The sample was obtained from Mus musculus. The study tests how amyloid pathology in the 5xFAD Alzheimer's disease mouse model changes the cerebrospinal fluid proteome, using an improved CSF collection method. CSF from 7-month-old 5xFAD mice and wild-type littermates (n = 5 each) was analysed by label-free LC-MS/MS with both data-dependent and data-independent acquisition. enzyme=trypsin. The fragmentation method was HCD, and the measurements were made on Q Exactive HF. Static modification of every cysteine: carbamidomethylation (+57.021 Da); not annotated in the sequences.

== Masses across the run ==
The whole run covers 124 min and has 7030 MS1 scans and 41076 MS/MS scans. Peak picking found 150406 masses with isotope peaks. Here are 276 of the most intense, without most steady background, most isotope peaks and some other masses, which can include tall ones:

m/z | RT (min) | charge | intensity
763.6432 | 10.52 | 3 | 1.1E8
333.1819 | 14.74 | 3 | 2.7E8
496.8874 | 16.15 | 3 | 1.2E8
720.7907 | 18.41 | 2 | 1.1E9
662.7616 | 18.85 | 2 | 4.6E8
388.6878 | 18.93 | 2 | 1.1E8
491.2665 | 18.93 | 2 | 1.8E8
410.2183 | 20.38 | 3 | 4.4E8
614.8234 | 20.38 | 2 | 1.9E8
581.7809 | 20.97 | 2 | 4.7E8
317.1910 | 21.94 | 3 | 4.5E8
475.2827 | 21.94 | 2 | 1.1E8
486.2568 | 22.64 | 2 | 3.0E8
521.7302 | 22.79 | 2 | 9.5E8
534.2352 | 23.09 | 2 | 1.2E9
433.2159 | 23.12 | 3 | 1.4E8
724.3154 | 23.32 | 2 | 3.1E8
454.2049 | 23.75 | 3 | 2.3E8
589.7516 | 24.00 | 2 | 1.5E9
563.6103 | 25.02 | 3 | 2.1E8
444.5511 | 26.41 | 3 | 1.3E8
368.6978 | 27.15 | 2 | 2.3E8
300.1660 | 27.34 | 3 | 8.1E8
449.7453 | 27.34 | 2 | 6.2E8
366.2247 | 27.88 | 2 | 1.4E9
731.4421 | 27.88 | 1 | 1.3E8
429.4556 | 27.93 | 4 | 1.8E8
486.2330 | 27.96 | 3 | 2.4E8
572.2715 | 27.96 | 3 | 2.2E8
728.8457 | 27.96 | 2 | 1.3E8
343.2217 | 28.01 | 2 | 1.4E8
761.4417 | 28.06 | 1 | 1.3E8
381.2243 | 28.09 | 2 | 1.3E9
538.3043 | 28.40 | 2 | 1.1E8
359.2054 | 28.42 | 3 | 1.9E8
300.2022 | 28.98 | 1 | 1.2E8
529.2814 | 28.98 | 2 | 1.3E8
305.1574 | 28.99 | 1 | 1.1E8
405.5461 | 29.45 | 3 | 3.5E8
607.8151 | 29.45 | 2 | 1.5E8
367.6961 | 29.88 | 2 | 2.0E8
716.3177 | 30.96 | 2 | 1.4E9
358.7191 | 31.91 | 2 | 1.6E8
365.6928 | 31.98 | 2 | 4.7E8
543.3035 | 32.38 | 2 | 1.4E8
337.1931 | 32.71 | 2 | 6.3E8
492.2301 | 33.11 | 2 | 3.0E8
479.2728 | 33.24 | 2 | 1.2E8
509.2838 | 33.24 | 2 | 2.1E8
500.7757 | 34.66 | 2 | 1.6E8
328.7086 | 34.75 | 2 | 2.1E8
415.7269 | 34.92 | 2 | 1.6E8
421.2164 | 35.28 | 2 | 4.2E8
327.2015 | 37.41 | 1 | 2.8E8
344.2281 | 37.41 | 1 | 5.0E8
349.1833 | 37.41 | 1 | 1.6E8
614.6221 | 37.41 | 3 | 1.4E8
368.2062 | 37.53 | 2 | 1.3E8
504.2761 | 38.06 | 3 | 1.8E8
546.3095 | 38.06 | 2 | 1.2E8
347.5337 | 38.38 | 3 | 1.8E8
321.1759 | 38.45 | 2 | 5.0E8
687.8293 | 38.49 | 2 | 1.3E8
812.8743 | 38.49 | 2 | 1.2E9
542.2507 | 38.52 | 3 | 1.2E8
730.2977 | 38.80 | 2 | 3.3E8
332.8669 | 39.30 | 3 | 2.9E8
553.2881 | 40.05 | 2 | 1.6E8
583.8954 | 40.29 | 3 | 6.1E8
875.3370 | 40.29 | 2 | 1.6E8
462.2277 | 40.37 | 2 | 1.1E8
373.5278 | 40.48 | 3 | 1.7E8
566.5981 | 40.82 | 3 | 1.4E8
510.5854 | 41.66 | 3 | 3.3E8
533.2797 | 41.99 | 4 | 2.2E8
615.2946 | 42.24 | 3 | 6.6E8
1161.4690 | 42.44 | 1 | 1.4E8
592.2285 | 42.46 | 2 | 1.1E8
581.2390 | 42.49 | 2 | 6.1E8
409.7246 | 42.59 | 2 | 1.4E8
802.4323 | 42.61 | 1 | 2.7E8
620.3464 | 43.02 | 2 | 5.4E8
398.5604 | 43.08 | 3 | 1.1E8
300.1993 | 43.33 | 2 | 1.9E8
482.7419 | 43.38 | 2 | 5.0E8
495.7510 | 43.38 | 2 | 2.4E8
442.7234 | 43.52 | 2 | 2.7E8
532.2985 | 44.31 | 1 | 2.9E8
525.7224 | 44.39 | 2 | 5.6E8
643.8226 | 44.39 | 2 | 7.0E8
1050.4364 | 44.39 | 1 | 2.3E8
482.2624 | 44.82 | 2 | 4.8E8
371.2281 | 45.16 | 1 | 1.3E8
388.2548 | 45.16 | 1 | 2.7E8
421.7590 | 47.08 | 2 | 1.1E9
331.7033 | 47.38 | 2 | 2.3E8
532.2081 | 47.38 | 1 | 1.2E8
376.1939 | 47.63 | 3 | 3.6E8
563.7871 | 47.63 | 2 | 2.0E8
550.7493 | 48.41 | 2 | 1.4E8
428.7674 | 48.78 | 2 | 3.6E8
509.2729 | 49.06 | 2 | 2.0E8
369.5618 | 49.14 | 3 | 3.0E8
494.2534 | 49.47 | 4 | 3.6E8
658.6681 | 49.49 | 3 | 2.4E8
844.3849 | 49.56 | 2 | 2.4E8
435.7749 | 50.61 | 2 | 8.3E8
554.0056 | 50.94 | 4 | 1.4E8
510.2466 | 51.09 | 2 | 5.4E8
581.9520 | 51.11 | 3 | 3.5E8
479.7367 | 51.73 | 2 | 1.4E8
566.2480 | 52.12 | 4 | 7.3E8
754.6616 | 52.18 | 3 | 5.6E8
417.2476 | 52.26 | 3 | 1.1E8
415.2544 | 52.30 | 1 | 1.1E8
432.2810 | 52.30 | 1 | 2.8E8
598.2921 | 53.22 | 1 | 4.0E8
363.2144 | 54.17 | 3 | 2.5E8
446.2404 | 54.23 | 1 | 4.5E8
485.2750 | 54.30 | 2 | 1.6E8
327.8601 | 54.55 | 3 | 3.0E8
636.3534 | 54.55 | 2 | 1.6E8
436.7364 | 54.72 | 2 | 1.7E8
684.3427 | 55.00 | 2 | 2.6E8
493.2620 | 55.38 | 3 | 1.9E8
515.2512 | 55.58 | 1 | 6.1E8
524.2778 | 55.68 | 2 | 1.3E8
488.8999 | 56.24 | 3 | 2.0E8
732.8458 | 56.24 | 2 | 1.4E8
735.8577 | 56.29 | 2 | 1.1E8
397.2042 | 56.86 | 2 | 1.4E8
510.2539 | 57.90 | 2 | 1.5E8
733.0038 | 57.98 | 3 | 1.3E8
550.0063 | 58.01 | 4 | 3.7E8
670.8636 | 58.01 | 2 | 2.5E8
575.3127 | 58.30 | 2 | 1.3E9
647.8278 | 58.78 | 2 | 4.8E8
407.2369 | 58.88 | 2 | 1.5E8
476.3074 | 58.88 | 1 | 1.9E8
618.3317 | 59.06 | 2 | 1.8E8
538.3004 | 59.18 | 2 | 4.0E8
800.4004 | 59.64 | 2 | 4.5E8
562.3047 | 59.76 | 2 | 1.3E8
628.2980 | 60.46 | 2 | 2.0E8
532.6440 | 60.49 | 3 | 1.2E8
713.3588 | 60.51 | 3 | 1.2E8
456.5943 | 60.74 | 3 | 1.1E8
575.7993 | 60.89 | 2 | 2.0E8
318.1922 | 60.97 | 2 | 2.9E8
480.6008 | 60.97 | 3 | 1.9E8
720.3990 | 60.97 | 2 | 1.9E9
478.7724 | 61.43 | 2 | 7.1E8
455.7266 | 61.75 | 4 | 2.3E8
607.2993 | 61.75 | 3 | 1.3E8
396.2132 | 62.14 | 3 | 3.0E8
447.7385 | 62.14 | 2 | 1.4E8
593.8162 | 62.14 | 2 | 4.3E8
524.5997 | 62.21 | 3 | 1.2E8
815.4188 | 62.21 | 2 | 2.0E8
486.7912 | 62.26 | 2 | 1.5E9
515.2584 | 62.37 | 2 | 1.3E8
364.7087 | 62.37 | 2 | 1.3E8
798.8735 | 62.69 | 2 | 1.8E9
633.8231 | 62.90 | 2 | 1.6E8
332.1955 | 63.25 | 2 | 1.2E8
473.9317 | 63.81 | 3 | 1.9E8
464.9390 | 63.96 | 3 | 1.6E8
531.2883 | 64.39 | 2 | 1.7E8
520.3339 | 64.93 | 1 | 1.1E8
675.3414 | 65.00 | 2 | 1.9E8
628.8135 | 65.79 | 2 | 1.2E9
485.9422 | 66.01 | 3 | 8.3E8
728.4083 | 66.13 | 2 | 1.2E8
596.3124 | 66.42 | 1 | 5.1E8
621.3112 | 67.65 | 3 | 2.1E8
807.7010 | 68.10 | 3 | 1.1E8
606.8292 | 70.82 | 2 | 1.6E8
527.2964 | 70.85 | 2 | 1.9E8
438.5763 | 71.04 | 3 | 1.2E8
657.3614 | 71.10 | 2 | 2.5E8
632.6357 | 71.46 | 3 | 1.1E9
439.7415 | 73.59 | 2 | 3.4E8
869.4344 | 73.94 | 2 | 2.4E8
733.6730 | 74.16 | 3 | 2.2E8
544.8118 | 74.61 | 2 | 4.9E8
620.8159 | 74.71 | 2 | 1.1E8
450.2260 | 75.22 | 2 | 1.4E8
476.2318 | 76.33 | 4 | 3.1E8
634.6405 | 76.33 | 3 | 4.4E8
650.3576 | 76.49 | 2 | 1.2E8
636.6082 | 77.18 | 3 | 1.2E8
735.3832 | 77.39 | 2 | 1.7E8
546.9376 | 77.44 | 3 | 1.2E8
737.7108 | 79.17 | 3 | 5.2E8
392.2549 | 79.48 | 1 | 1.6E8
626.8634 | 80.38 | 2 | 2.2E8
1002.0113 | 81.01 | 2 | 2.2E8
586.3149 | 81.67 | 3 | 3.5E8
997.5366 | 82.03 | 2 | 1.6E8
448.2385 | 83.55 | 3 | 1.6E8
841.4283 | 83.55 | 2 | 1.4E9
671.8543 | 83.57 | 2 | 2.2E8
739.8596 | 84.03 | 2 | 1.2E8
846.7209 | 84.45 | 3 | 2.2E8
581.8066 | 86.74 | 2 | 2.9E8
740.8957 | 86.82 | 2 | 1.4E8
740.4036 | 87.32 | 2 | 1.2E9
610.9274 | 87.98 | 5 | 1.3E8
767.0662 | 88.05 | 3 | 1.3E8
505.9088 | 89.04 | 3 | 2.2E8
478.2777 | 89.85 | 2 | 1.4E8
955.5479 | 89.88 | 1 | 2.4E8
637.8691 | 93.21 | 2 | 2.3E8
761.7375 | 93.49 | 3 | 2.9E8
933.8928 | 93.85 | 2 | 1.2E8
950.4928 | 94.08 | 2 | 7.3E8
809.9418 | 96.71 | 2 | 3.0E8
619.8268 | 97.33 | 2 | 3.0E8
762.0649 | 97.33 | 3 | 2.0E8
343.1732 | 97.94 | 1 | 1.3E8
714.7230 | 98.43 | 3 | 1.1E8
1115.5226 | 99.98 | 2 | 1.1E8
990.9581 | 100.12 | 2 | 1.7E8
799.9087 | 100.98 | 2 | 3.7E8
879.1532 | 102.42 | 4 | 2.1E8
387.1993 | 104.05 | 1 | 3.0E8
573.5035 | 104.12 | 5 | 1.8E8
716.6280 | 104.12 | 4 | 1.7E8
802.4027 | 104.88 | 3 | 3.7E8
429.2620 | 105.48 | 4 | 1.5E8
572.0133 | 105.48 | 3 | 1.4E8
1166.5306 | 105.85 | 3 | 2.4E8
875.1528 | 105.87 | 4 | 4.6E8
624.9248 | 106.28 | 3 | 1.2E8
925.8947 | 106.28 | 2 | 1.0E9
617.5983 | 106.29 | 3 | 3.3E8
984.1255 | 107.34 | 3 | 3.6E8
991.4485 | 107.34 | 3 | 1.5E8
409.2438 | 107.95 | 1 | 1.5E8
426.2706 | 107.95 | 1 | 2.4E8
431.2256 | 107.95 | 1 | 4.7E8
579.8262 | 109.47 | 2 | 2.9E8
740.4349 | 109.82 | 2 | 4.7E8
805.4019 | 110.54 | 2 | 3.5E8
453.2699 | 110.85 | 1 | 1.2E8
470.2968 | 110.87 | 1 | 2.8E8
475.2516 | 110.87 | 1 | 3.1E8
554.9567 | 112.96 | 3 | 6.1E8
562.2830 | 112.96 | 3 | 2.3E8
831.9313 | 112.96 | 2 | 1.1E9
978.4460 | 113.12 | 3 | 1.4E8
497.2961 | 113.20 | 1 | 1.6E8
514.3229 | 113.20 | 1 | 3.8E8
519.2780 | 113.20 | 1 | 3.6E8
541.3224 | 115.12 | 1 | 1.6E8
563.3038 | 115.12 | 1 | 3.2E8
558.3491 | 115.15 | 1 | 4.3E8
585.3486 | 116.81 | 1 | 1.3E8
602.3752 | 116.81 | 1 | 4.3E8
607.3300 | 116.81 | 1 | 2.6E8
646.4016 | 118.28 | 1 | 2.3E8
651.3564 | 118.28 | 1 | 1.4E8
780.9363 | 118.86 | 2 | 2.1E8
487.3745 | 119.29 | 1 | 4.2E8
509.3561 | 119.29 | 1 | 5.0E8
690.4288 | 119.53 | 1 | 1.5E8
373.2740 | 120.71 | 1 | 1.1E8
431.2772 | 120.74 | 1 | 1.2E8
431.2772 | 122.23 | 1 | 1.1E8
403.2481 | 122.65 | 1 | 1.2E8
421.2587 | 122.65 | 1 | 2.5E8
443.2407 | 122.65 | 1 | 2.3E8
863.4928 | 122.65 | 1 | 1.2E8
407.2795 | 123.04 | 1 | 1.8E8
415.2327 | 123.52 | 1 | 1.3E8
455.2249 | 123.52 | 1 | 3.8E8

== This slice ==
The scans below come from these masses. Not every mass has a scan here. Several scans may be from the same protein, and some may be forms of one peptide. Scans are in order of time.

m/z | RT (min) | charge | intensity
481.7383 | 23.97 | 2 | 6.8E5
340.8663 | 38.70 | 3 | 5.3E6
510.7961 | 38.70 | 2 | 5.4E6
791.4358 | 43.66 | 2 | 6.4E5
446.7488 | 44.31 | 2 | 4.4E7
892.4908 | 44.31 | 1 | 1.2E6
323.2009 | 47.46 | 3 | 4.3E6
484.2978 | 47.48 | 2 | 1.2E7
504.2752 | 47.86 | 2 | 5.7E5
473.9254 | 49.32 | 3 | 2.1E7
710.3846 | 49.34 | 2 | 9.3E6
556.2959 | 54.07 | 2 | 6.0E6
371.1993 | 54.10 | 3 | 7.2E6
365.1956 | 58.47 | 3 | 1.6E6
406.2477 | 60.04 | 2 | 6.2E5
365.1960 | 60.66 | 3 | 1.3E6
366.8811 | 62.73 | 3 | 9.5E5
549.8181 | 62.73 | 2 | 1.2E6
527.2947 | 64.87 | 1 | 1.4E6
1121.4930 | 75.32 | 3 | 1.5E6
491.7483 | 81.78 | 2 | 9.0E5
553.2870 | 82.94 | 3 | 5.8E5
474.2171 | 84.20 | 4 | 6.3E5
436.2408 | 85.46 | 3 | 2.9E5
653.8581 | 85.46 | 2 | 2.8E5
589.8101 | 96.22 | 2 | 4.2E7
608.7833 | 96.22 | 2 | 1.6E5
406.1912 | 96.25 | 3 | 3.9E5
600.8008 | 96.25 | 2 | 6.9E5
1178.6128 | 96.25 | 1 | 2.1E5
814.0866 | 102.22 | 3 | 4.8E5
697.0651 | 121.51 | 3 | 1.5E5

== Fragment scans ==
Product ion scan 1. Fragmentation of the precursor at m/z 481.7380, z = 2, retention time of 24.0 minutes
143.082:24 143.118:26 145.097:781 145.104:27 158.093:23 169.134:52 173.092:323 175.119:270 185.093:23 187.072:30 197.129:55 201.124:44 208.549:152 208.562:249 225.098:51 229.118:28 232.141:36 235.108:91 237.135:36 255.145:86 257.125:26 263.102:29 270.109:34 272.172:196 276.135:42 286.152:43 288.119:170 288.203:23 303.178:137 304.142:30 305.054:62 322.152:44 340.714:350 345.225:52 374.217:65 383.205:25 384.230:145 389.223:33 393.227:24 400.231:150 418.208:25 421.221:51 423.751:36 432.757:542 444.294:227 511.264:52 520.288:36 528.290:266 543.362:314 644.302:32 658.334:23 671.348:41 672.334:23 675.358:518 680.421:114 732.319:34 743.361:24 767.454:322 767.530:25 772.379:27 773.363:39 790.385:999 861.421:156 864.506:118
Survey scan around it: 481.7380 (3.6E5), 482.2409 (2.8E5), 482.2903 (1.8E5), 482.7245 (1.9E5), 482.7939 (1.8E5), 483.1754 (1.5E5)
Peak assignments:
175.12: y1+
272.17: y2+
400.23: y3+
528.29: y4+
675.36: y5+
790.39: y6+
861.42: y7+
173.09: b2+
288.12: b3+
158.09: y1-NH3+
255.15: y2-NH3+
383.21: y3-NH3+
511.26: y4-NH3+
658.33: y5-NH3+
772.38: y6-H2O+
773.36: y6-NH3+
270.11: b3-H2O+
145.10: a2+
187.07: AD internal
235.11: DF-CO internal
257.13: QQ internal
263.10: DF internal
276.14: FQ internal
Sequence: TADFQQPR
Conf.: 99%
Source protein: Serine protease inhibitor A3N (Serpina3n, Q91WP6)

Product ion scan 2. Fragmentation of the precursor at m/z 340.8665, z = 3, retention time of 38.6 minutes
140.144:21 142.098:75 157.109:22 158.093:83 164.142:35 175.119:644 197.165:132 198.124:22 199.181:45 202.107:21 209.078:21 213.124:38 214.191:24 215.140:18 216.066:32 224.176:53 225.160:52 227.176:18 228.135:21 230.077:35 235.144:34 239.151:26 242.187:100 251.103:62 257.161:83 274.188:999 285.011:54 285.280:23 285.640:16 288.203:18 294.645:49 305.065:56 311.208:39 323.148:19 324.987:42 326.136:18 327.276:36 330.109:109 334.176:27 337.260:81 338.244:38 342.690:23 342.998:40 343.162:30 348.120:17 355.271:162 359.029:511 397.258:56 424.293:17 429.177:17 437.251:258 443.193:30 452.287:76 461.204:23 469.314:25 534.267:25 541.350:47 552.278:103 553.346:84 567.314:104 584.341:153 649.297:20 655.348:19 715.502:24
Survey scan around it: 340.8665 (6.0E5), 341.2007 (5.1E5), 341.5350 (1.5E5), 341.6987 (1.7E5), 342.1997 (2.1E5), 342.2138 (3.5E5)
Peak assignments:
175.12: y1+
274.19: y2+
437.25: y3+
552.28: y4+
242.19: b2+
355.27: b3+
469.31: b4+
584.34: b5+
157.11: y1-H2O+
158.09: y1-NH3+
257.16: y2-NH3+
534.27: y4-H2O+
649.30: y5-NH3+
224.18: b2-H2O+
225.16: b2-NH3+
337.26: b3-H2O+
338.24: b3-NH3+
452.29: b4-NH3+
567.31: b5-NH3+
214.19: a2+
327.28: a3+
199.18: LI-CO internal
227.18: LI internal
228.14: IN internal
230.08: ND internal
343.16: IND internal
Sequence: KLINDYVR
Conf.: 99%
Source protein: Serine protease inhibitor A3N (Serpina3n, Q91WP6) (or a close relative)

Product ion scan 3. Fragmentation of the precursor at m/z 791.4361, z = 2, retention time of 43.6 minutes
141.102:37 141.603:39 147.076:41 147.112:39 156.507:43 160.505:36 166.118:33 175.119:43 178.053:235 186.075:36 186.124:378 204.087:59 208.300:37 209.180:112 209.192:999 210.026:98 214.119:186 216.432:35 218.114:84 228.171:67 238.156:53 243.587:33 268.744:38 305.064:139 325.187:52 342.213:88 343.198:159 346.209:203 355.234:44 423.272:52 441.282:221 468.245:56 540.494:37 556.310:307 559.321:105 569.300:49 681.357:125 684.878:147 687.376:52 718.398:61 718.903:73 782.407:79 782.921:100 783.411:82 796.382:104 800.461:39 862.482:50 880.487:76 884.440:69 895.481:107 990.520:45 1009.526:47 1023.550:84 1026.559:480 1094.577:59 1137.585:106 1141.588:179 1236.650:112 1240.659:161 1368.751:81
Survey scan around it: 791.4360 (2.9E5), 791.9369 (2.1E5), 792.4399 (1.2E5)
Peak assignments: none made
Sequence: unassigned

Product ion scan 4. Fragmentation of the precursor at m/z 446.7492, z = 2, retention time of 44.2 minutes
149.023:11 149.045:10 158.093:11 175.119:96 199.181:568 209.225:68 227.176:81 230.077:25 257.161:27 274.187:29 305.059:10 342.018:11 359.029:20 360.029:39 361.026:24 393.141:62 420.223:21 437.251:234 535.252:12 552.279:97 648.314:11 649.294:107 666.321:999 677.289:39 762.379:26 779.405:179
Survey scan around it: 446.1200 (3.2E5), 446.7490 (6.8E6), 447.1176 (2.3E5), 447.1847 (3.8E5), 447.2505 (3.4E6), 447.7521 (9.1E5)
Against scan 2, the neutral mass is about 128.09 Da lighter. Shared peaks include scan 2's y1+, y2+, y3+ and y4+. Shifted by that mass: that scan's b3+ to 227.18 (b2+ here).
Peak assignments:
175.12: y1+
274.19: y2+
437.25: y3+
552.28: y4+
666.32: y5+
779.41: y6+
227.18: b2+
158.09: y1-NH3+
257.16: y2-NH3+
420.22: y3-NH3+
535.25: y4-NH3+
648.31: y5-H2O+
649.29: y5-NH3+
762.38: y6-NH3+
199.18: a2+
230.08: ND internal
393.14: NDY internal
Sequence: LINDYVR
Conf.: 99%
Source protein: Serine protease inhibitor A3N (Serpina3n, Q91WP6) (or a close relative)

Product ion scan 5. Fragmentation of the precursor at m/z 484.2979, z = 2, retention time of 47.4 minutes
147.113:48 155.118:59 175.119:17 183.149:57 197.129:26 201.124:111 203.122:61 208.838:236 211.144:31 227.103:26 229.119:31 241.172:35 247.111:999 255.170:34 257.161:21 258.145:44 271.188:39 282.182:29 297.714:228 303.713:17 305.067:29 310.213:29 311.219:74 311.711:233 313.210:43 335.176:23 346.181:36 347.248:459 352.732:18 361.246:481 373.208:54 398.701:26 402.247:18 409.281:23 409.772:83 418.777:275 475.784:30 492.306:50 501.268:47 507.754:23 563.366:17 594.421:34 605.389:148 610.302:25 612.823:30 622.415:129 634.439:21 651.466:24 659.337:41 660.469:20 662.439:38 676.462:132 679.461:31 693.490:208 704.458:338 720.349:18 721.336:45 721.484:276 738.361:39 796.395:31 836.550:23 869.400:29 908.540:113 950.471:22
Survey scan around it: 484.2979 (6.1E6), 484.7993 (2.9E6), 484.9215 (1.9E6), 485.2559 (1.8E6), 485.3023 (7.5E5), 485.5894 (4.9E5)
Peak assignments:
247.11: y2+
346.18: y3+
313.21: b2+
255.17: b4++
622.42: b5+
311.71: b5++
721.48: b6+
361.25: b6++
409.77: b7++
492.31: b4-NH3+
605.39: b5-NH3+
704.46: b6-NH3+
352.73: b6-NH3++
594.42: a5+
693.49: a6+
475.78: parent-NH3++
197.13: PV internal
310.21: PVI internal
409.28: PVIV internal
Sequence: RRPVIVPM
Conf.: 95%
Source protein: Serine protease inhibitor A3N (Serpina3n, Q91WP6)

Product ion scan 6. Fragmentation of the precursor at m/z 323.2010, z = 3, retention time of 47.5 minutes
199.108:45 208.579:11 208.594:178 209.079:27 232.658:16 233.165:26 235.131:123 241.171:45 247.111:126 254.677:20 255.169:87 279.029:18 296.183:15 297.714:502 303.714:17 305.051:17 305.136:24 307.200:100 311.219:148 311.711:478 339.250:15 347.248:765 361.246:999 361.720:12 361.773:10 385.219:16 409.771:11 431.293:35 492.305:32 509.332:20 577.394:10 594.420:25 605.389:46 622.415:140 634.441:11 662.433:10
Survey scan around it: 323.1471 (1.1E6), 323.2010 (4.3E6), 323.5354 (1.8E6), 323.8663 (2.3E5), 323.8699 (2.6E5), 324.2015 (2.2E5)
Same neutral mass as scan 5, in a different charge state and at about the same time. The peaks in common include scan 5's b4++, b5+, b5++, b6++, b7++ and y2+.
Peak assignments:
247.11: y2+
509.33: b4+
255.17: b4++
622.42: b5+
311.71: b5++
361.25: b6++
409.77: b7++
296.18: b2-NH3+
492.31: b4-NH3+
605.39: b5-NH3+
594.42: a5+
Sequence: RRPVIVPM
Conf.: 95%
Source protein: Serine protease inhibitor A3N (Serpina3n, Q91WP6)

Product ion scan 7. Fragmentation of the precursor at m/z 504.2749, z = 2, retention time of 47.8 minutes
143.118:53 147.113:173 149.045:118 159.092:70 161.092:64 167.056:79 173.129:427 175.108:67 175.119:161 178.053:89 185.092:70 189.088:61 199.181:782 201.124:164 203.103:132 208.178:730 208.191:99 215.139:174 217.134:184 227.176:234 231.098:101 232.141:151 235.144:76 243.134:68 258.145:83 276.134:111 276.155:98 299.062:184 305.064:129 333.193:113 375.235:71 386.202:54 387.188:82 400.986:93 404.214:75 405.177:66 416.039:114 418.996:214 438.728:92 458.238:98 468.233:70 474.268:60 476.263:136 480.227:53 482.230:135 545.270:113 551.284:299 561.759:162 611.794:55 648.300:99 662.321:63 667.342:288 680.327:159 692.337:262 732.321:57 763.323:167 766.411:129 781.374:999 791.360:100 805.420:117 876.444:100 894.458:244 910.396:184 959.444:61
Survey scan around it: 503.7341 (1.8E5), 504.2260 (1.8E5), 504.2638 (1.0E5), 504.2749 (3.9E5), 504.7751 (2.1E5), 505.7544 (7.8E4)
Peak assignments:
147.11: y1+
276.16: y2+
404.21: y3+
551.28: y4+
680.33: y5+
781.37: y6+
894.46: y7+
227.18: b2+
258.15: y2-H2O+
386.20: y3-H2O+
387.19: y3-NH3+
662.32: y5-H2O+
876.44: y7-H2O+
438.73: y7-H2O++
199.18: a2+
405.18: EFQ internal
Sequence: ILTEFQEK
Conf.: 99%
Source protein: Serine protease inhibitor A3N (Serpina3n, Q91WP6)

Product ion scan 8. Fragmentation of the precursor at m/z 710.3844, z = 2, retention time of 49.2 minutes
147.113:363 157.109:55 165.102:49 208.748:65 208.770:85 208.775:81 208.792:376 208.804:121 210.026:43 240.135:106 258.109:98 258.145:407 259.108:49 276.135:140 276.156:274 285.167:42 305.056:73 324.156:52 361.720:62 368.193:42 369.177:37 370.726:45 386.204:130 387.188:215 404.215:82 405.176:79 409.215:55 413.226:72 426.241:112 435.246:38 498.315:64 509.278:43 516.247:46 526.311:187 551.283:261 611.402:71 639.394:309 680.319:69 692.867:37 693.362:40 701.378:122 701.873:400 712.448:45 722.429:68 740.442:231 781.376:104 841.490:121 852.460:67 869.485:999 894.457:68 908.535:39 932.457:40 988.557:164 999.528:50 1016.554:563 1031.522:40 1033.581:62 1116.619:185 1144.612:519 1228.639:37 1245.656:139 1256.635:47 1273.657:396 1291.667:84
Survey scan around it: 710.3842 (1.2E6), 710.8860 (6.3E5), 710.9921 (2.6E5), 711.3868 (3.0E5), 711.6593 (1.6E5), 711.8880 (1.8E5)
Compared with scan 7, this peptide measures about 412.22 Da heavier. The peaks in common include scan 7's y1+, y2+, y3+, y4+, y6+ and y7+. Shifted by that mass: scan 7's b2+ to 639.39 (b5+ here).
Peak assignments:
147.11: y1+
276.16: y2+
404.22: y3+
551.28: y4+
781.38: y6+
894.46: y7+
285.17: b2+
413.23: b3+
526.31: b4+
639.39: b5+
740.44: b6+
370.73: b6++
869.49: b7+
435.25: b7++
1016.55: b8+
1144.61: b9+
1273.66: b10+
258.15: y2-H2O+
386.20: y3-H2O+
387.19: y3-NH3+
1245.66: y10-H2O+
722.43: b6-H2O+
361.72: b6-H2O++
852.46: b7-NH3+
426.24: b7-H2O++
999.53: b8-NH3+
1256.64: b10-NH3+
498.32: a4+
611.40: a5+
712.45: a6+
841.49: a7+
988.56: a8+
1116.62: a9+
701.38: parent-H2O++
701.87: parent-NH3++
258.11: QE internal
276.14: FQ internal
405.18: EFQ internal
Sequence: RQQILTEFQEK
Conf.: 99%
Source protein: Serine protease inhibitor A3N (Serpina3n, Q91WP6)

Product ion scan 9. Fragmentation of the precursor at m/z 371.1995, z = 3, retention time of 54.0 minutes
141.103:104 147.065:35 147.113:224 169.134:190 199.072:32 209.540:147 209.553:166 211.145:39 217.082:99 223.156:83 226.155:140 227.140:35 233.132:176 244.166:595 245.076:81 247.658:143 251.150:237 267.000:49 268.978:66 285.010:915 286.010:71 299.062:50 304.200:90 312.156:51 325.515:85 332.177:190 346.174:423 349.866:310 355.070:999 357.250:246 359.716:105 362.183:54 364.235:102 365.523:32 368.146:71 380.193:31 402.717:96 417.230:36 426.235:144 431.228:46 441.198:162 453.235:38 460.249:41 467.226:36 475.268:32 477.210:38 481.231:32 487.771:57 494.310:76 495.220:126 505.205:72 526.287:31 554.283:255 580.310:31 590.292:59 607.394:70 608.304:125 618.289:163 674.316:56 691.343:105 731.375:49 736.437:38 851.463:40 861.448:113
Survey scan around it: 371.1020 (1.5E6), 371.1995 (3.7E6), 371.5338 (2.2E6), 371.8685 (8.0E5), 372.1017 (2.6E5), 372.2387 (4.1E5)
Peak assignments:
147.11: y1+
244.17: y2+
357.25: y3+
494.31: y4+
247.66: y4++
607.39: y5+
304.20: y5++
736.44: y6+
851.46: y7+
426.24: y7++
226.16: y2-H2O+
227.14: y2-NH3+
359.72: y6-H2O++
417.23: y7-H2O++
312.16: b3-CH4SO+
441.20: b4-CH4SO+
554.28: b5-CH4SO+
691.34: b6-CH4SO+
233.13: a2+
349.87: parent-CH4SO+++
365.52: parent-NH3+++
362.18: ELH-H2O internal
364.24: LHL internal
380.19: ELH internal
495.22: DELH internal
Sequence: M(ox)IDELHLPK
Conf.: 99%
Source protein: Serine protease inhibitor A3N (Serpina3n, Q91WP6)

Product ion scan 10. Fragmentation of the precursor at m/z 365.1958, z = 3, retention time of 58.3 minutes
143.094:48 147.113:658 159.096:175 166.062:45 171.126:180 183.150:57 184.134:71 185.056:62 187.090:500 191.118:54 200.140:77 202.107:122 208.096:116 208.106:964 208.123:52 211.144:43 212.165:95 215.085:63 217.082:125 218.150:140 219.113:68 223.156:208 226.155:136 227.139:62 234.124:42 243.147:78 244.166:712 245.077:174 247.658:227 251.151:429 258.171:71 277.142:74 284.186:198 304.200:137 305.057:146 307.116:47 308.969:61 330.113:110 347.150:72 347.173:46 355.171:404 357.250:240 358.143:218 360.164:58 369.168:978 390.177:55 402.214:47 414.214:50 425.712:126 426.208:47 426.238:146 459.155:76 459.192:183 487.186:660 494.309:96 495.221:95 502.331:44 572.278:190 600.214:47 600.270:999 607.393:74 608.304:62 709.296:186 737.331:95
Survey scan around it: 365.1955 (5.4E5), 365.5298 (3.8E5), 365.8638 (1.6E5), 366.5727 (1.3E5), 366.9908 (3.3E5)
Against scan 9, the neutral mass is about 18.01 Da lighter. Recurring here: scan 9's y1+, y2+, y3+, y4+, y4++, y5+ and y5++.
Peak assignments:
147.11: y1+
244.17: y2+
357.25: y3+
494.31: y4+
247.66: y4++
607.39: y5+
304.20: y5++
358.14: b3+
487.19: b4+
600.27: b5+
737.33: b6+
369.17: b6++
425.71: b7++
226.16: y2-H2O+
227.14: y2-NH3+
360.16: b6-H2O++
459.19: a4+
572.28: a5+
183.15: LP-CO internal
211.14: LP internal
223.16: LH-CO internal
251.15: LH internal
Sequence: M(ox)ID(-h2o)ELHLPK
Conf.: 70%
Also possible: M(ox)IDE(-h2o)LHLPK - 15%; anything else - 15%
Source protein: Serine protease inhibitor A3N (Serpina3n, Q91WP6)

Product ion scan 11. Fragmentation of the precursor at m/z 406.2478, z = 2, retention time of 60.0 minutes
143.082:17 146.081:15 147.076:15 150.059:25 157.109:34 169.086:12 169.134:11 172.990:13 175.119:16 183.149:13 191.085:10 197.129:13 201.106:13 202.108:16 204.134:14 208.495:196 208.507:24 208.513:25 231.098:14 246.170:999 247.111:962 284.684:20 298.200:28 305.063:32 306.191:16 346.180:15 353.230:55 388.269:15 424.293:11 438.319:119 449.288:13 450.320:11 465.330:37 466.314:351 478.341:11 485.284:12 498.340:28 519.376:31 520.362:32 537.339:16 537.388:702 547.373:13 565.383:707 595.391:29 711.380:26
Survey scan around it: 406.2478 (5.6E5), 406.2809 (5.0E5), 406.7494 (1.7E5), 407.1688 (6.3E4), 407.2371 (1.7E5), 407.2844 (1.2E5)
Relative to scan 6, this peptide measures about 156.10 Da lighter. Shared peaks include that scan's y2+. Moved by the same mass: scan 6's b4+ to 353.23 (b3+ here), b5+ to 466.31 (b4+ here).
Peak assignments:
150.06: y1+
247.11: y2+
346.18: y3+
353.23: b3+
466.31: b4+
565.38: b5+
449.29: b4-NH3+
547.37: b5-H2O+
438.32: a4+
537.39: a5+
169.13: PV-CO internal
197.13: PV internal
Sequence: RPVIVPM
Conf.: 90%
Source protein: Serine protease inhibitor A3N (Serpina3n, Q91WP6)

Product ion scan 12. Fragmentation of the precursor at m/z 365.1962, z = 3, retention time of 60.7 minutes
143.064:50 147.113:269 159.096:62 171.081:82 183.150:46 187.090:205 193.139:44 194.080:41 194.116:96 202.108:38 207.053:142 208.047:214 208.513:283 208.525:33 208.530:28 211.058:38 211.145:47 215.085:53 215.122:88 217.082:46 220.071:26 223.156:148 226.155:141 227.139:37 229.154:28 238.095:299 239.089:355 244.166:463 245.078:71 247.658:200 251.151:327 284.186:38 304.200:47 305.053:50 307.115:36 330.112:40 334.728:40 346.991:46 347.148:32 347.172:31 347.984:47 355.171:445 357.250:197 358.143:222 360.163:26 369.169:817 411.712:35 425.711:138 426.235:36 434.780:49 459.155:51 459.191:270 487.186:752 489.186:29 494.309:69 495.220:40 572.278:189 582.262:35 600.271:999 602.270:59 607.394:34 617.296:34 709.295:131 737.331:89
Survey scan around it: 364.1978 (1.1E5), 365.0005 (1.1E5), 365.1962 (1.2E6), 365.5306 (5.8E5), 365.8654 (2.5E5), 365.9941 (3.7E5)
Relative to scan 9, this peptide measures about 18.01 Da lighter. Recurring here: that scan's y1+, y2+, y3+, y4+, y4++, y5+ and y5++.
Peak assignments:
147.11: y1+
244.17: y2+
357.25: y3+
494.31: y4+
247.66: y4++
607.39: y5+
304.20: y5++
358.14: b3+
487.19: b4+
600.27: b5+
737.33: b6+
369.17: b6++
425.71: b7++
226.16: y2-H2O+
227.14: y2-NH3+
582.26: b5-H2O+
360.16: b6-H2O++
459.19: a4+
572.28: a5+
183.15: LP-CO internal
211.15: LP internal
223.16: LH-CO internal
251.15: LH internal
Sequence: M(ox)ID(-h2o)ELHLPK
Conf.: 70%
Also possible: M(ox)IDE(-h2o)LHLPK - 10%; anything else - 20%
Source protein: Serine protease inhibitor A3N (Serpina3n, Q91WP6), if the peptide is right

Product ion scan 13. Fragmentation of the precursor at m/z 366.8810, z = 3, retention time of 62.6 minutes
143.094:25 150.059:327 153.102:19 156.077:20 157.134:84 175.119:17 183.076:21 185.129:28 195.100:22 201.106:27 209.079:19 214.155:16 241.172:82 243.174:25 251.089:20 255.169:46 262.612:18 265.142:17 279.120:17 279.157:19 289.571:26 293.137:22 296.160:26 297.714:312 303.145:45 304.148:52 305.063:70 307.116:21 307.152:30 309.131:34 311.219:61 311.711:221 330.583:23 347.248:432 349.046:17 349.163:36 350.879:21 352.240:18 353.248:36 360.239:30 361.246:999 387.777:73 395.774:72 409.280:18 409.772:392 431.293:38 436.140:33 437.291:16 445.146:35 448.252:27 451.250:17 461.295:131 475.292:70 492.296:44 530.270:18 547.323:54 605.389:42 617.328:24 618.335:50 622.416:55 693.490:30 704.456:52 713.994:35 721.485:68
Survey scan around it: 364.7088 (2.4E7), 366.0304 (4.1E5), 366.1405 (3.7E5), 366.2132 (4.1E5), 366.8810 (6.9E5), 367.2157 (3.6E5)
Relative to scan 5, the neutral mass is about 131.04 Da heavier. The peaks in common include scan 5's b4++, b5+, b5++, b6+, b6++ and b7++.
Peak assignments:
150.06: y1+
255.17: b4++
622.42: b5+
311.71: b5++
721.49: b6+
361.25: b6++
409.77: b7++
475.29: b8++
605.39: b5-NH3+
704.46: b6-NH3+
352.24: b6-H2O++
693.49: a6+
409.28: PVIV internal
Sequence: RRPVIVPMM
Conf.: 98%
Source protein: Serine protease inhibitor A3N (Serpina3n, Q91WP6)

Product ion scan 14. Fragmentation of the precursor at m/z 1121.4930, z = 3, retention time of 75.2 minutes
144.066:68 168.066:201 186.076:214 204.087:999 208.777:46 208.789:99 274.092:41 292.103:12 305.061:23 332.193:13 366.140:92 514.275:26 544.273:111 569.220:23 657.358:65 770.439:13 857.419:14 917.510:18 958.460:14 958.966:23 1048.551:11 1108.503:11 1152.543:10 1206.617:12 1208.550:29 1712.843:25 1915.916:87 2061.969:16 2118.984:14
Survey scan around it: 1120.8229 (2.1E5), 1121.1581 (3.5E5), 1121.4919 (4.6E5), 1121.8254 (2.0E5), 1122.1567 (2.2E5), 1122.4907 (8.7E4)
Peak assignments:
332.19: y3+
544.27: y5+
657.36: y6+
770.44: y7+
917.51: y8+
1048.55: y9+
1206.62: y11+
1152.54: b11-NH3+
144.07: HexNAc fragment
168.07: HexNAc-2H2O
186.08: HexNAc-H2O
204.09: HexNAc
366.14: HexHexNAc
958.46: Y1++
1712.84: Y0+
1915.92: Y1+
2061.97: Y1+Fuc+
2118.98: Y2+
958.97: Y1++ 13C
Sequence: YTGNASAMFILPDQGK plus an N-glycan near 1648 Da; its composition is open, taking the precursor as the M+2 isotope peak
Conf.: 90%
Source protein: a variant or close relative of Serine protease inhibitor A3N (Serpina3n, Q91WP6)

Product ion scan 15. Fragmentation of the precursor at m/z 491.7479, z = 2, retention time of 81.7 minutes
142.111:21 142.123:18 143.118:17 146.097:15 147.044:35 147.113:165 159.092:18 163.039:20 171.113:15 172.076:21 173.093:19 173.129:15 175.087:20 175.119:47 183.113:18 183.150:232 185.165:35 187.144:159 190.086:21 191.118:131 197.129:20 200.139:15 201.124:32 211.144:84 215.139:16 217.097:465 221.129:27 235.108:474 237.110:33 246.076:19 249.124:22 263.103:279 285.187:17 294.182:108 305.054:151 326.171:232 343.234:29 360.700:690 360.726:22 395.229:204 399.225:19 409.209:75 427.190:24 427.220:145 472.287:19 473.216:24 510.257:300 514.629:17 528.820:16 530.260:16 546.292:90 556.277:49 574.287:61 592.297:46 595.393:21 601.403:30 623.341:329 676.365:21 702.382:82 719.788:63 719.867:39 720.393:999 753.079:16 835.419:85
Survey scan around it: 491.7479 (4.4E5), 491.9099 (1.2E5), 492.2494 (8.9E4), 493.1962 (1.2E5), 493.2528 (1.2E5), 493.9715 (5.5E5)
Peak assignments:
147.11: y1+
294.18: y2+
395.23: y3+
510.26: y4+
623.34: y5+
720.39: y6+
360.70: y6++
835.42: y7+
263.10: b2+
702.38: y6-H2O+
409.21: y7-H2O++
235.11: a2+
183.15: PL-CO internal
211.14: PL internal
221.13: TF-CO internal
249.12: TF internal
326.17: DPL internal
427.22: PLDT internal
574.29: PLDTF internal
Sequence: FDPLDTFK
Conf.: 99%
Source protein: Serine protease inhibitor A3N (Serpina3n, Q91WP6)

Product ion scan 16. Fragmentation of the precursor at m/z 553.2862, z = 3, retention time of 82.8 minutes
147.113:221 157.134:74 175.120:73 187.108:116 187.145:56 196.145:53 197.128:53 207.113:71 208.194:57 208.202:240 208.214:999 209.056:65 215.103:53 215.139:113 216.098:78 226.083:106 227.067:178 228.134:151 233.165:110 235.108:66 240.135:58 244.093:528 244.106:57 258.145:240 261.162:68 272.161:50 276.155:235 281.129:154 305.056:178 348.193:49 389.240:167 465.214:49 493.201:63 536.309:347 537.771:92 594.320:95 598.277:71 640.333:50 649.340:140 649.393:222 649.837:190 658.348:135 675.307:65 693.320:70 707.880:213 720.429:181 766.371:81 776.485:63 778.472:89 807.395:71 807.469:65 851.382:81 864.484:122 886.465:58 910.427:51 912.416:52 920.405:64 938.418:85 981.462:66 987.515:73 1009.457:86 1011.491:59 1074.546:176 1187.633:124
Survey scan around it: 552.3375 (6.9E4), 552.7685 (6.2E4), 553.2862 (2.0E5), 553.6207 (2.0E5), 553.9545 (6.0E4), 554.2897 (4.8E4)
Peak assignments: none made
Sequence: unknown

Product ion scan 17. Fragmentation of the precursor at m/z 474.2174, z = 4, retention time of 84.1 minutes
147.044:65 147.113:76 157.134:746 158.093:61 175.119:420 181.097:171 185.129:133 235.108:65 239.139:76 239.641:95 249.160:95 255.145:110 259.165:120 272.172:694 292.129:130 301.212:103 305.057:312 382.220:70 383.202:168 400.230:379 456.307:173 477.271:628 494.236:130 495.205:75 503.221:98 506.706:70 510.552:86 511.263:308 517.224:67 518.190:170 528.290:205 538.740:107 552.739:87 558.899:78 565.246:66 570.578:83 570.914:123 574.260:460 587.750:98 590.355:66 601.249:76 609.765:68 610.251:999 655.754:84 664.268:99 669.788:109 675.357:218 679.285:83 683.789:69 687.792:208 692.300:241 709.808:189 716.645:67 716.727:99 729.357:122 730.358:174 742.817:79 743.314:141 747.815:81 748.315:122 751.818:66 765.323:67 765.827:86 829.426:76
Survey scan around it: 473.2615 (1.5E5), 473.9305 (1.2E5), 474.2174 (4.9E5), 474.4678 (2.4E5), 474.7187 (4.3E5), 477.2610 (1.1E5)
Peak assignments:
175.12: y1+
272.17: y2+
400.23: y3+
528.29: y4+
675.36: y5+
709.81: y12++
185.13: b2+
158.09: y1-NH3+
255.15: y2-NH3+
382.22: y3-H2O+
383.20: y3-NH3+
511.26: y4-NH3+
765.32: y13-NH3++
157.13: a2+
765.83: y13-NH3++ 13C
Sequence: ALYQAEAFTADFQQPR and a calcium ion in place of two protons (+37.947 Da), position not fixed by the fragments
Conf.: 40%
Also possible: anything else - 60%
Source protein: a variant or close relative of Serine protease inhibitor A3N (Serpina3n, Q91WP6), if the peptide is right

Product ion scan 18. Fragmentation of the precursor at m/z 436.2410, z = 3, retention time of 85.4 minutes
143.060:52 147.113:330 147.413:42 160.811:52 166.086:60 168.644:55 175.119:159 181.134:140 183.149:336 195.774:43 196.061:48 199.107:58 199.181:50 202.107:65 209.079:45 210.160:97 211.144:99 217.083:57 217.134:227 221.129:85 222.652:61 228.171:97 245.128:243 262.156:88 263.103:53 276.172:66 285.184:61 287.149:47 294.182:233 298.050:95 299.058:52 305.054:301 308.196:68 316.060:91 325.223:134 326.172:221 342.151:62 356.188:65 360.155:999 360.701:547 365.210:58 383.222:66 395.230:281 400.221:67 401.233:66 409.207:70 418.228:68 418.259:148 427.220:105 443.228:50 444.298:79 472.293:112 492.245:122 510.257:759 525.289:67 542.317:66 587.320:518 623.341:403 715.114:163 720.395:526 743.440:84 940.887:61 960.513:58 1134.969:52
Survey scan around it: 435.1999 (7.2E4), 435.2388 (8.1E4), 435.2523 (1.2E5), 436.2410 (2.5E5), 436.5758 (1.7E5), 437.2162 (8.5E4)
Against scan 15, this peptide measures about 324.22 Da heavier. Recurring here: that scan's y1+, y2+, y3+, y4+, y5+, y6+ and y6++. Moved by the same mass: that scan's b2+ to 587.32 (b5+ here).
Peak assignments:
147.11: y1+
294.18: y2+
395.23: y3+
510.26: y4+
623.34: y5+
720.40: y6+
360.70: y6++
228.17: b2+
325.22: b3+
472.29: b4+
587.32: b5+
276.17: y2-H2O+
492.25: y4-H2O+
409.21: y7-H2O++
210.16: b2-H2O+
211.14: b2-NH3+
308.20: b3-NH3+
444.30: a4+
217.08: DT internal
217.13: PF-CO internal
245.13: PF internal
263.10: FD internal
326.17: DPL internal
360.16: PFD internal
427.22: PLDT internal
Sequence: KVPFDPLDTFK
Conf.: 99%
Source protein: Serine protease inhibitor A3N (Serpina3n, Q91WP6)

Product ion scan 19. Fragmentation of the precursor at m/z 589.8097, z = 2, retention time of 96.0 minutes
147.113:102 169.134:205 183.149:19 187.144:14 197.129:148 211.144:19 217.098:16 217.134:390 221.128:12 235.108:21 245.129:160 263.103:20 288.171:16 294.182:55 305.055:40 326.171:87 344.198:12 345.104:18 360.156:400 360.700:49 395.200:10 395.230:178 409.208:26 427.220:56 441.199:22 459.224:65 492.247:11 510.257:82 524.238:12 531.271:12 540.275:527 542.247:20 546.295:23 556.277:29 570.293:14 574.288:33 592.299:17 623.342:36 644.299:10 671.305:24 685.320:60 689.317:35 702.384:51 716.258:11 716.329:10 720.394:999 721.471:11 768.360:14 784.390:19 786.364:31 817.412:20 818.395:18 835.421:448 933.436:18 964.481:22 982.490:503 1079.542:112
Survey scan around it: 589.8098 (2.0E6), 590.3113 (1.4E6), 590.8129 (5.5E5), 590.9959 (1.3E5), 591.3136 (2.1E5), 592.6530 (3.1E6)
Relative to scan 18, the neutral mass is about 128.10 Da lighter. The peaks in common include that scan's y1+, y2+, y3+, y4+, y5+, y6+ and y6++. Shifted by that mass: that scan's b3+ to 197.13 (b2+ here), b4+ to 344.20 (b3+ here), b5+ to 459.22 (b4+ here).
Peak assignments:
147.11: y1+
294.18: y2+
395.23: y3+
510.26: y4+
623.34: y5+
720.39: y6+
360.70: y6++
835.42: y7+
982.49: y8+
1079.54: y9+
540.28: y9++
197.13: b2+
344.20: b3+
459.22: b4+
556.28: b5+
784.39: b7+
492.25: y4-H2O+
702.38: y6-H2O+
817.41: y7-H2O+
818.40: y7-NH3+
409.21: y7-H2O++
964.48: y8-H2O+
531.27: y9-H2O++
169.13: a2+
183.15: PL-CO internal
211.14: PL internal
217.13: PF-CO internal
235.11: FD-CO internal
245.13: PF internal
263.10: FD internal
326.17: DPL internal
360.16: PFD internal
427.22: PLDT internal
441.20: DPLD internal
570.29: PFDPL internal
574.29: PLDTF internal
685.32: PFDPLD internal
Sequence: VPFDPLDTFK
Conf.: 99%
Source protein: Serine protease inhibitor A3N (Serpina3n, Q91WP6)

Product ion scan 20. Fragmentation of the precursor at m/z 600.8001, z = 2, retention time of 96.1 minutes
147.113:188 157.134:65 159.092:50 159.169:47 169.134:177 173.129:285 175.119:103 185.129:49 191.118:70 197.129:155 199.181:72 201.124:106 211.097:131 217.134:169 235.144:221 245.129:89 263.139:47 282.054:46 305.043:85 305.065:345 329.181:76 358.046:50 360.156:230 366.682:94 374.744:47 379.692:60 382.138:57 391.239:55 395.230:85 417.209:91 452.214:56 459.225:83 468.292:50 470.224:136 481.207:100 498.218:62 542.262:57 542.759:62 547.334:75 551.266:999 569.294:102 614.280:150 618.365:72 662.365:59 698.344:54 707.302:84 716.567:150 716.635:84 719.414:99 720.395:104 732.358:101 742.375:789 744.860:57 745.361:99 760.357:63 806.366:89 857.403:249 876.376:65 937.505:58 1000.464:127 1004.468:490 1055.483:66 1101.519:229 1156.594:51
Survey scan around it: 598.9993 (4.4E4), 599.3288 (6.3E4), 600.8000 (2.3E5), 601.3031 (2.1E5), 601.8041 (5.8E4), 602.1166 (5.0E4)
Relative to scan 19, the neutral mass is about 21.98 Da heavier. Shared peaks include scan 19's b2+, b4+, y1+ and y3+. Shifted by that mass: scan 19's b7+ to 806.37, y6+ to 742.38, y7+ to 857.40, y8+ to 1004.47, y9+ to 1101.52.
Peak assignments:
147.11: y1+
395.23: y3+
742.38: y6+
857.40: y7+
1004.47: y8+
1101.52: y9+
551.27: y9++
197.13: b2+
459.23: b4+
806.37: b7+
542.26: y9-H2O++
169.13: a2+
217.13: PF-CO internal
245.13: PF internal
360.16: PFD internal
707.30: PFDPLD(na) internal
542.76: y9-H2O++ 13C
Sequence: VPFDPLDTFK with a sodium ion in place of a proton (+21.982 Da) (unlocalised)
Conf.: 90%
Source protein: Serine protease inhibitor A3N (Serpina3n, Q91WP6)

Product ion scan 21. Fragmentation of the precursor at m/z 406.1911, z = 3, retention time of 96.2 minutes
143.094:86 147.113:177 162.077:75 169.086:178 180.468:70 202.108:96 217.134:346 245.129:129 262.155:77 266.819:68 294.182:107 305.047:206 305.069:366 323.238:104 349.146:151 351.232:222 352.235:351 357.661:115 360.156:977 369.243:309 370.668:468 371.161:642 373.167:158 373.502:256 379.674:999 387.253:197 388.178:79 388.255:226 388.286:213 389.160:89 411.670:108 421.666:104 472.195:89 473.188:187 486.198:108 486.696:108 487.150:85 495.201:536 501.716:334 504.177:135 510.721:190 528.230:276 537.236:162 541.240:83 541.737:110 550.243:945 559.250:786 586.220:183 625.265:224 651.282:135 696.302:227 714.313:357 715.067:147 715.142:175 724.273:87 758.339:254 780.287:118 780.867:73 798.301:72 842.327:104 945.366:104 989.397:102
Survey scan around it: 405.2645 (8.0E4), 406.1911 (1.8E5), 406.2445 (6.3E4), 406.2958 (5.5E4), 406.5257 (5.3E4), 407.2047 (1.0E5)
Relative to scan 19, the neutral mass is about 37.95 Da heavier. The peaks in common include that scan's y1+ and y2+. Shifted by that mass, divided by the ion's charge: that scan's y6+ to 758.34, y6++ to 379.67, y9++ to 559.25.
Peak assignments:
147.11: y1+
294.18: y2+
758.34: y6+
379.67: y6++
510.72: y8++
559.25: y9++
373.17: y9+++
370.67: y6-H2O++
371.16: y6-NH3++
501.72: y8-H2O++
550.24: y9-H2O++
360.16: PFD internal
Sequence: VPFDPLDTFK and a calcium ion in place of two protons (+37.947 Da), position not fixed by the fragments
Conf.: 90%
Source protein: Serine protease inhibitor A3N (Serpina3n, Q91WP6)

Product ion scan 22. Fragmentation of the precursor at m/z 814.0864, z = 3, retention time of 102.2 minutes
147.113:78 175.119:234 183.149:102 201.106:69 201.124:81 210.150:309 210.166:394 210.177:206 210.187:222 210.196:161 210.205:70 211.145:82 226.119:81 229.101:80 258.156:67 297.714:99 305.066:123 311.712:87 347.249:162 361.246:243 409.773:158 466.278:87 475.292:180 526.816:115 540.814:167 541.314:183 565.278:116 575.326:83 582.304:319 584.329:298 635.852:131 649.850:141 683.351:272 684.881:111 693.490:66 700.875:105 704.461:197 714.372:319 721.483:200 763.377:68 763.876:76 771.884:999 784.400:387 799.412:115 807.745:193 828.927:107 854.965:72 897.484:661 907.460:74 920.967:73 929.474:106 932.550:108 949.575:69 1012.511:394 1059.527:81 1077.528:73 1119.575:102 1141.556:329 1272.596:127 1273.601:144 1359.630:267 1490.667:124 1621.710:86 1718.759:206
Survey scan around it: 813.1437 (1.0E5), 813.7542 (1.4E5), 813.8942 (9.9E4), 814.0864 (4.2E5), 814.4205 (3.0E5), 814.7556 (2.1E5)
Peak assignments:
175.12: y1+
582.30: y4+
683.35: y5+
784.40: y6+
897.48: y7+
1012.51: y8+
1141.56: y9+
1272.60: y10+
1359.63: y11+
1490.67: y12+
1621.71: y13+
1718.76: y14+
311.71: b5++
721.48: b6+
361.25: b6++
409.77: b7++
949.58: b8+
475.29: b8++
540.81: b9++
584.33: b10++
649.85: b11++
714.37: b12++
771.88: b13++
929.47: b16++
1059.53: b18++
565.28: y4-NH3+
704.46: b6-NH3+
932.55: b8-NH3+
575.33: b10-H2O++
763.38: b13-NH3++
920.97: b16-NH3++
693.49: a6+
807.75: parent-H2O+++
201.11: PM-CO internal
229.10: PM internal
541.31: b9++ 13C
763.88: b13-NH3++ 13C
1273.60: y10+ 13C
Sequence: RRPVIVPMMSMEDLTTPYFR isolated at M+1
Conf.: 99%
Source protein: Serine protease inhibitor A3N (Serpina3n, Q91WP6)

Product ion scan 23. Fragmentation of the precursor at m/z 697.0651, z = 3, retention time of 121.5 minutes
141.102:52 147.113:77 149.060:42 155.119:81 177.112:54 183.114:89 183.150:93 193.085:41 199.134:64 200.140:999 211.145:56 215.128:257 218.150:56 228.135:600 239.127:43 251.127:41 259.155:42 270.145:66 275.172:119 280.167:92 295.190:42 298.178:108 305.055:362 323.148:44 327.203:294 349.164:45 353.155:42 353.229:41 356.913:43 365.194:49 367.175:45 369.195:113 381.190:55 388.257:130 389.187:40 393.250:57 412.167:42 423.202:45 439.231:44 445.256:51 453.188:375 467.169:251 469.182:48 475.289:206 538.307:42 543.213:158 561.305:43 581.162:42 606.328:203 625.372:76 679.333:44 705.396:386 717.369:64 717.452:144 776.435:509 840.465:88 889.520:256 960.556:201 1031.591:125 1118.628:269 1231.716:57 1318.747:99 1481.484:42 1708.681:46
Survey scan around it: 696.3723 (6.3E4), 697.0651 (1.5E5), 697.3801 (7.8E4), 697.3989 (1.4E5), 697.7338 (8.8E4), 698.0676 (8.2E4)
Peak assignments:
147.11: y1+
218.15: y2+
275.17: y3+
388.26: y4+
475.29: y5+
606.33: y6+
705.40: y7+
776.44: y8+
889.52: y9+
960.56: y10+
1031.59: y11+
1118.63: y12+
1231.72: y13+
1318.75: y14+
228.14: b2+
327.20: b3+
561.31: b5+
840.47: b8-H2O+
200.14: a2+
183.15: PL-CO internal
211.15: PL internal
280.17: SPL-H2O internal
298.18: SPL internal
389.19: AVMS internal
Sequence: NIVFSPLSISAALAVMSLGAK
Conf.: 99%
Source protein: Serine protease inhibitor A3N (Serpina3n, Q91WP6)

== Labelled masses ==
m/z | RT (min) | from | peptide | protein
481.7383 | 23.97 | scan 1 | TADFQQPR | Serpina3n
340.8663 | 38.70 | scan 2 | KLINDYVR | Serpina3n (or a close relative)
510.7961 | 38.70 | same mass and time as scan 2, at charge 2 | KLINDYVR | Serpina3n (or a close relative)
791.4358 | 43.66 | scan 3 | unknown | -
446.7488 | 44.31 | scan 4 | LINDYVR | Serpina3n (or a close relative)
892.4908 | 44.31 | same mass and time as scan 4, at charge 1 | LINDYVR | Serpina3n (or a close relative)
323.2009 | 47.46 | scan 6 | RRPVIVPM | Serpina3n
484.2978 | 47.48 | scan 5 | RRPVIVPM | Serpina3n
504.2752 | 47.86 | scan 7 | ILTEFQEK | Serpina3n
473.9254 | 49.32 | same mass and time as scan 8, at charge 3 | RQQILTEFQEK | Serpina3n
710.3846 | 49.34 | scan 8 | RQQILTEFQEK | Serpina3n
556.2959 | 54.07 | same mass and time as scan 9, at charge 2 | M(ox)IDELHLPK | Serpina3n
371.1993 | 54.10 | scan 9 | M(ox)IDELHLPK | Serpina3n
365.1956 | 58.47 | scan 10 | M(ox)ID(-h2o)ELHLPK (site uncertain) | Serpina3n
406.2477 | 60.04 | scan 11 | RPVIVPM | Serpina3n
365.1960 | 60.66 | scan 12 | M(ox)ID(-h2o)ELHLPK (uncertain) | Serpina3n, if the peptide is right
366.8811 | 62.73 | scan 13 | RRPVIVPMM | Serpina3n
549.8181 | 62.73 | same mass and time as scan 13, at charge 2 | RRPVIVPMM | Serpina3n
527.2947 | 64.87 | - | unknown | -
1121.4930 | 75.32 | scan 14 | YTGNASAMFILPDQGK, glycosylated (about 1648 Da of glycan, composition uncertain), taking the precursor as the M+2 isotope peak | a variant or close relative of Serpina3n
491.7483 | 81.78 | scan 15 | FDPLDTFK | Serpina3n
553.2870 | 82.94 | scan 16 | unknown | -
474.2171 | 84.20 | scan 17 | ALYQAEAFTADFQQPR plus a calcium ion in place of two protons (+37.947 Da), site not determined (only a guess) | a variant or close relative of Serpina3n, if the peptide is right
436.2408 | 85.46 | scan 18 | KVPFDPLDTFK | Serpina3n
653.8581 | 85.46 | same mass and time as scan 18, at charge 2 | KVPFDPLDTFK | Serpina3n
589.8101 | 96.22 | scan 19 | VPFDPLDTFK | Serpina3n
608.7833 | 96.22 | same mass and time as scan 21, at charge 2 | VPFDPLDTFK and a calcium ion in place of two protons (+37.947 Da), position not fixed by the fragments | Serpina3n
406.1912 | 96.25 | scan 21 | VPFDPLDTFK + a calcium ion in place of two protons (+37.947 Da) (site open) | Serpina3n
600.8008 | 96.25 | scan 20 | VPFDPLDTFK + a sodium ion in place of a proton (+21.982 Da) (site open) | Serpina3n
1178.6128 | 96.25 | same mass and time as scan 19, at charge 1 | VPFDPLDTFK | Serpina3n
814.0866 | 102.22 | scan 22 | RRPVIVPMMSMEDLTTPYFR isolated at M+1 | Serpina3n
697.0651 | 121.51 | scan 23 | NIVFSPLSISAALAVMSLGAK | Serpina3n

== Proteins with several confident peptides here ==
- Scans 1, 2, 4, 5, 6, 7, 8, 9, 10, 11, 13, 14, 15, 18, 19, 20, 21, 22 and 23: 15 peptides of Serine protease inhibitor A3N (Serpina3n, Q91WP6) or of its close relatives. Scans 12 and 17 may belong here too.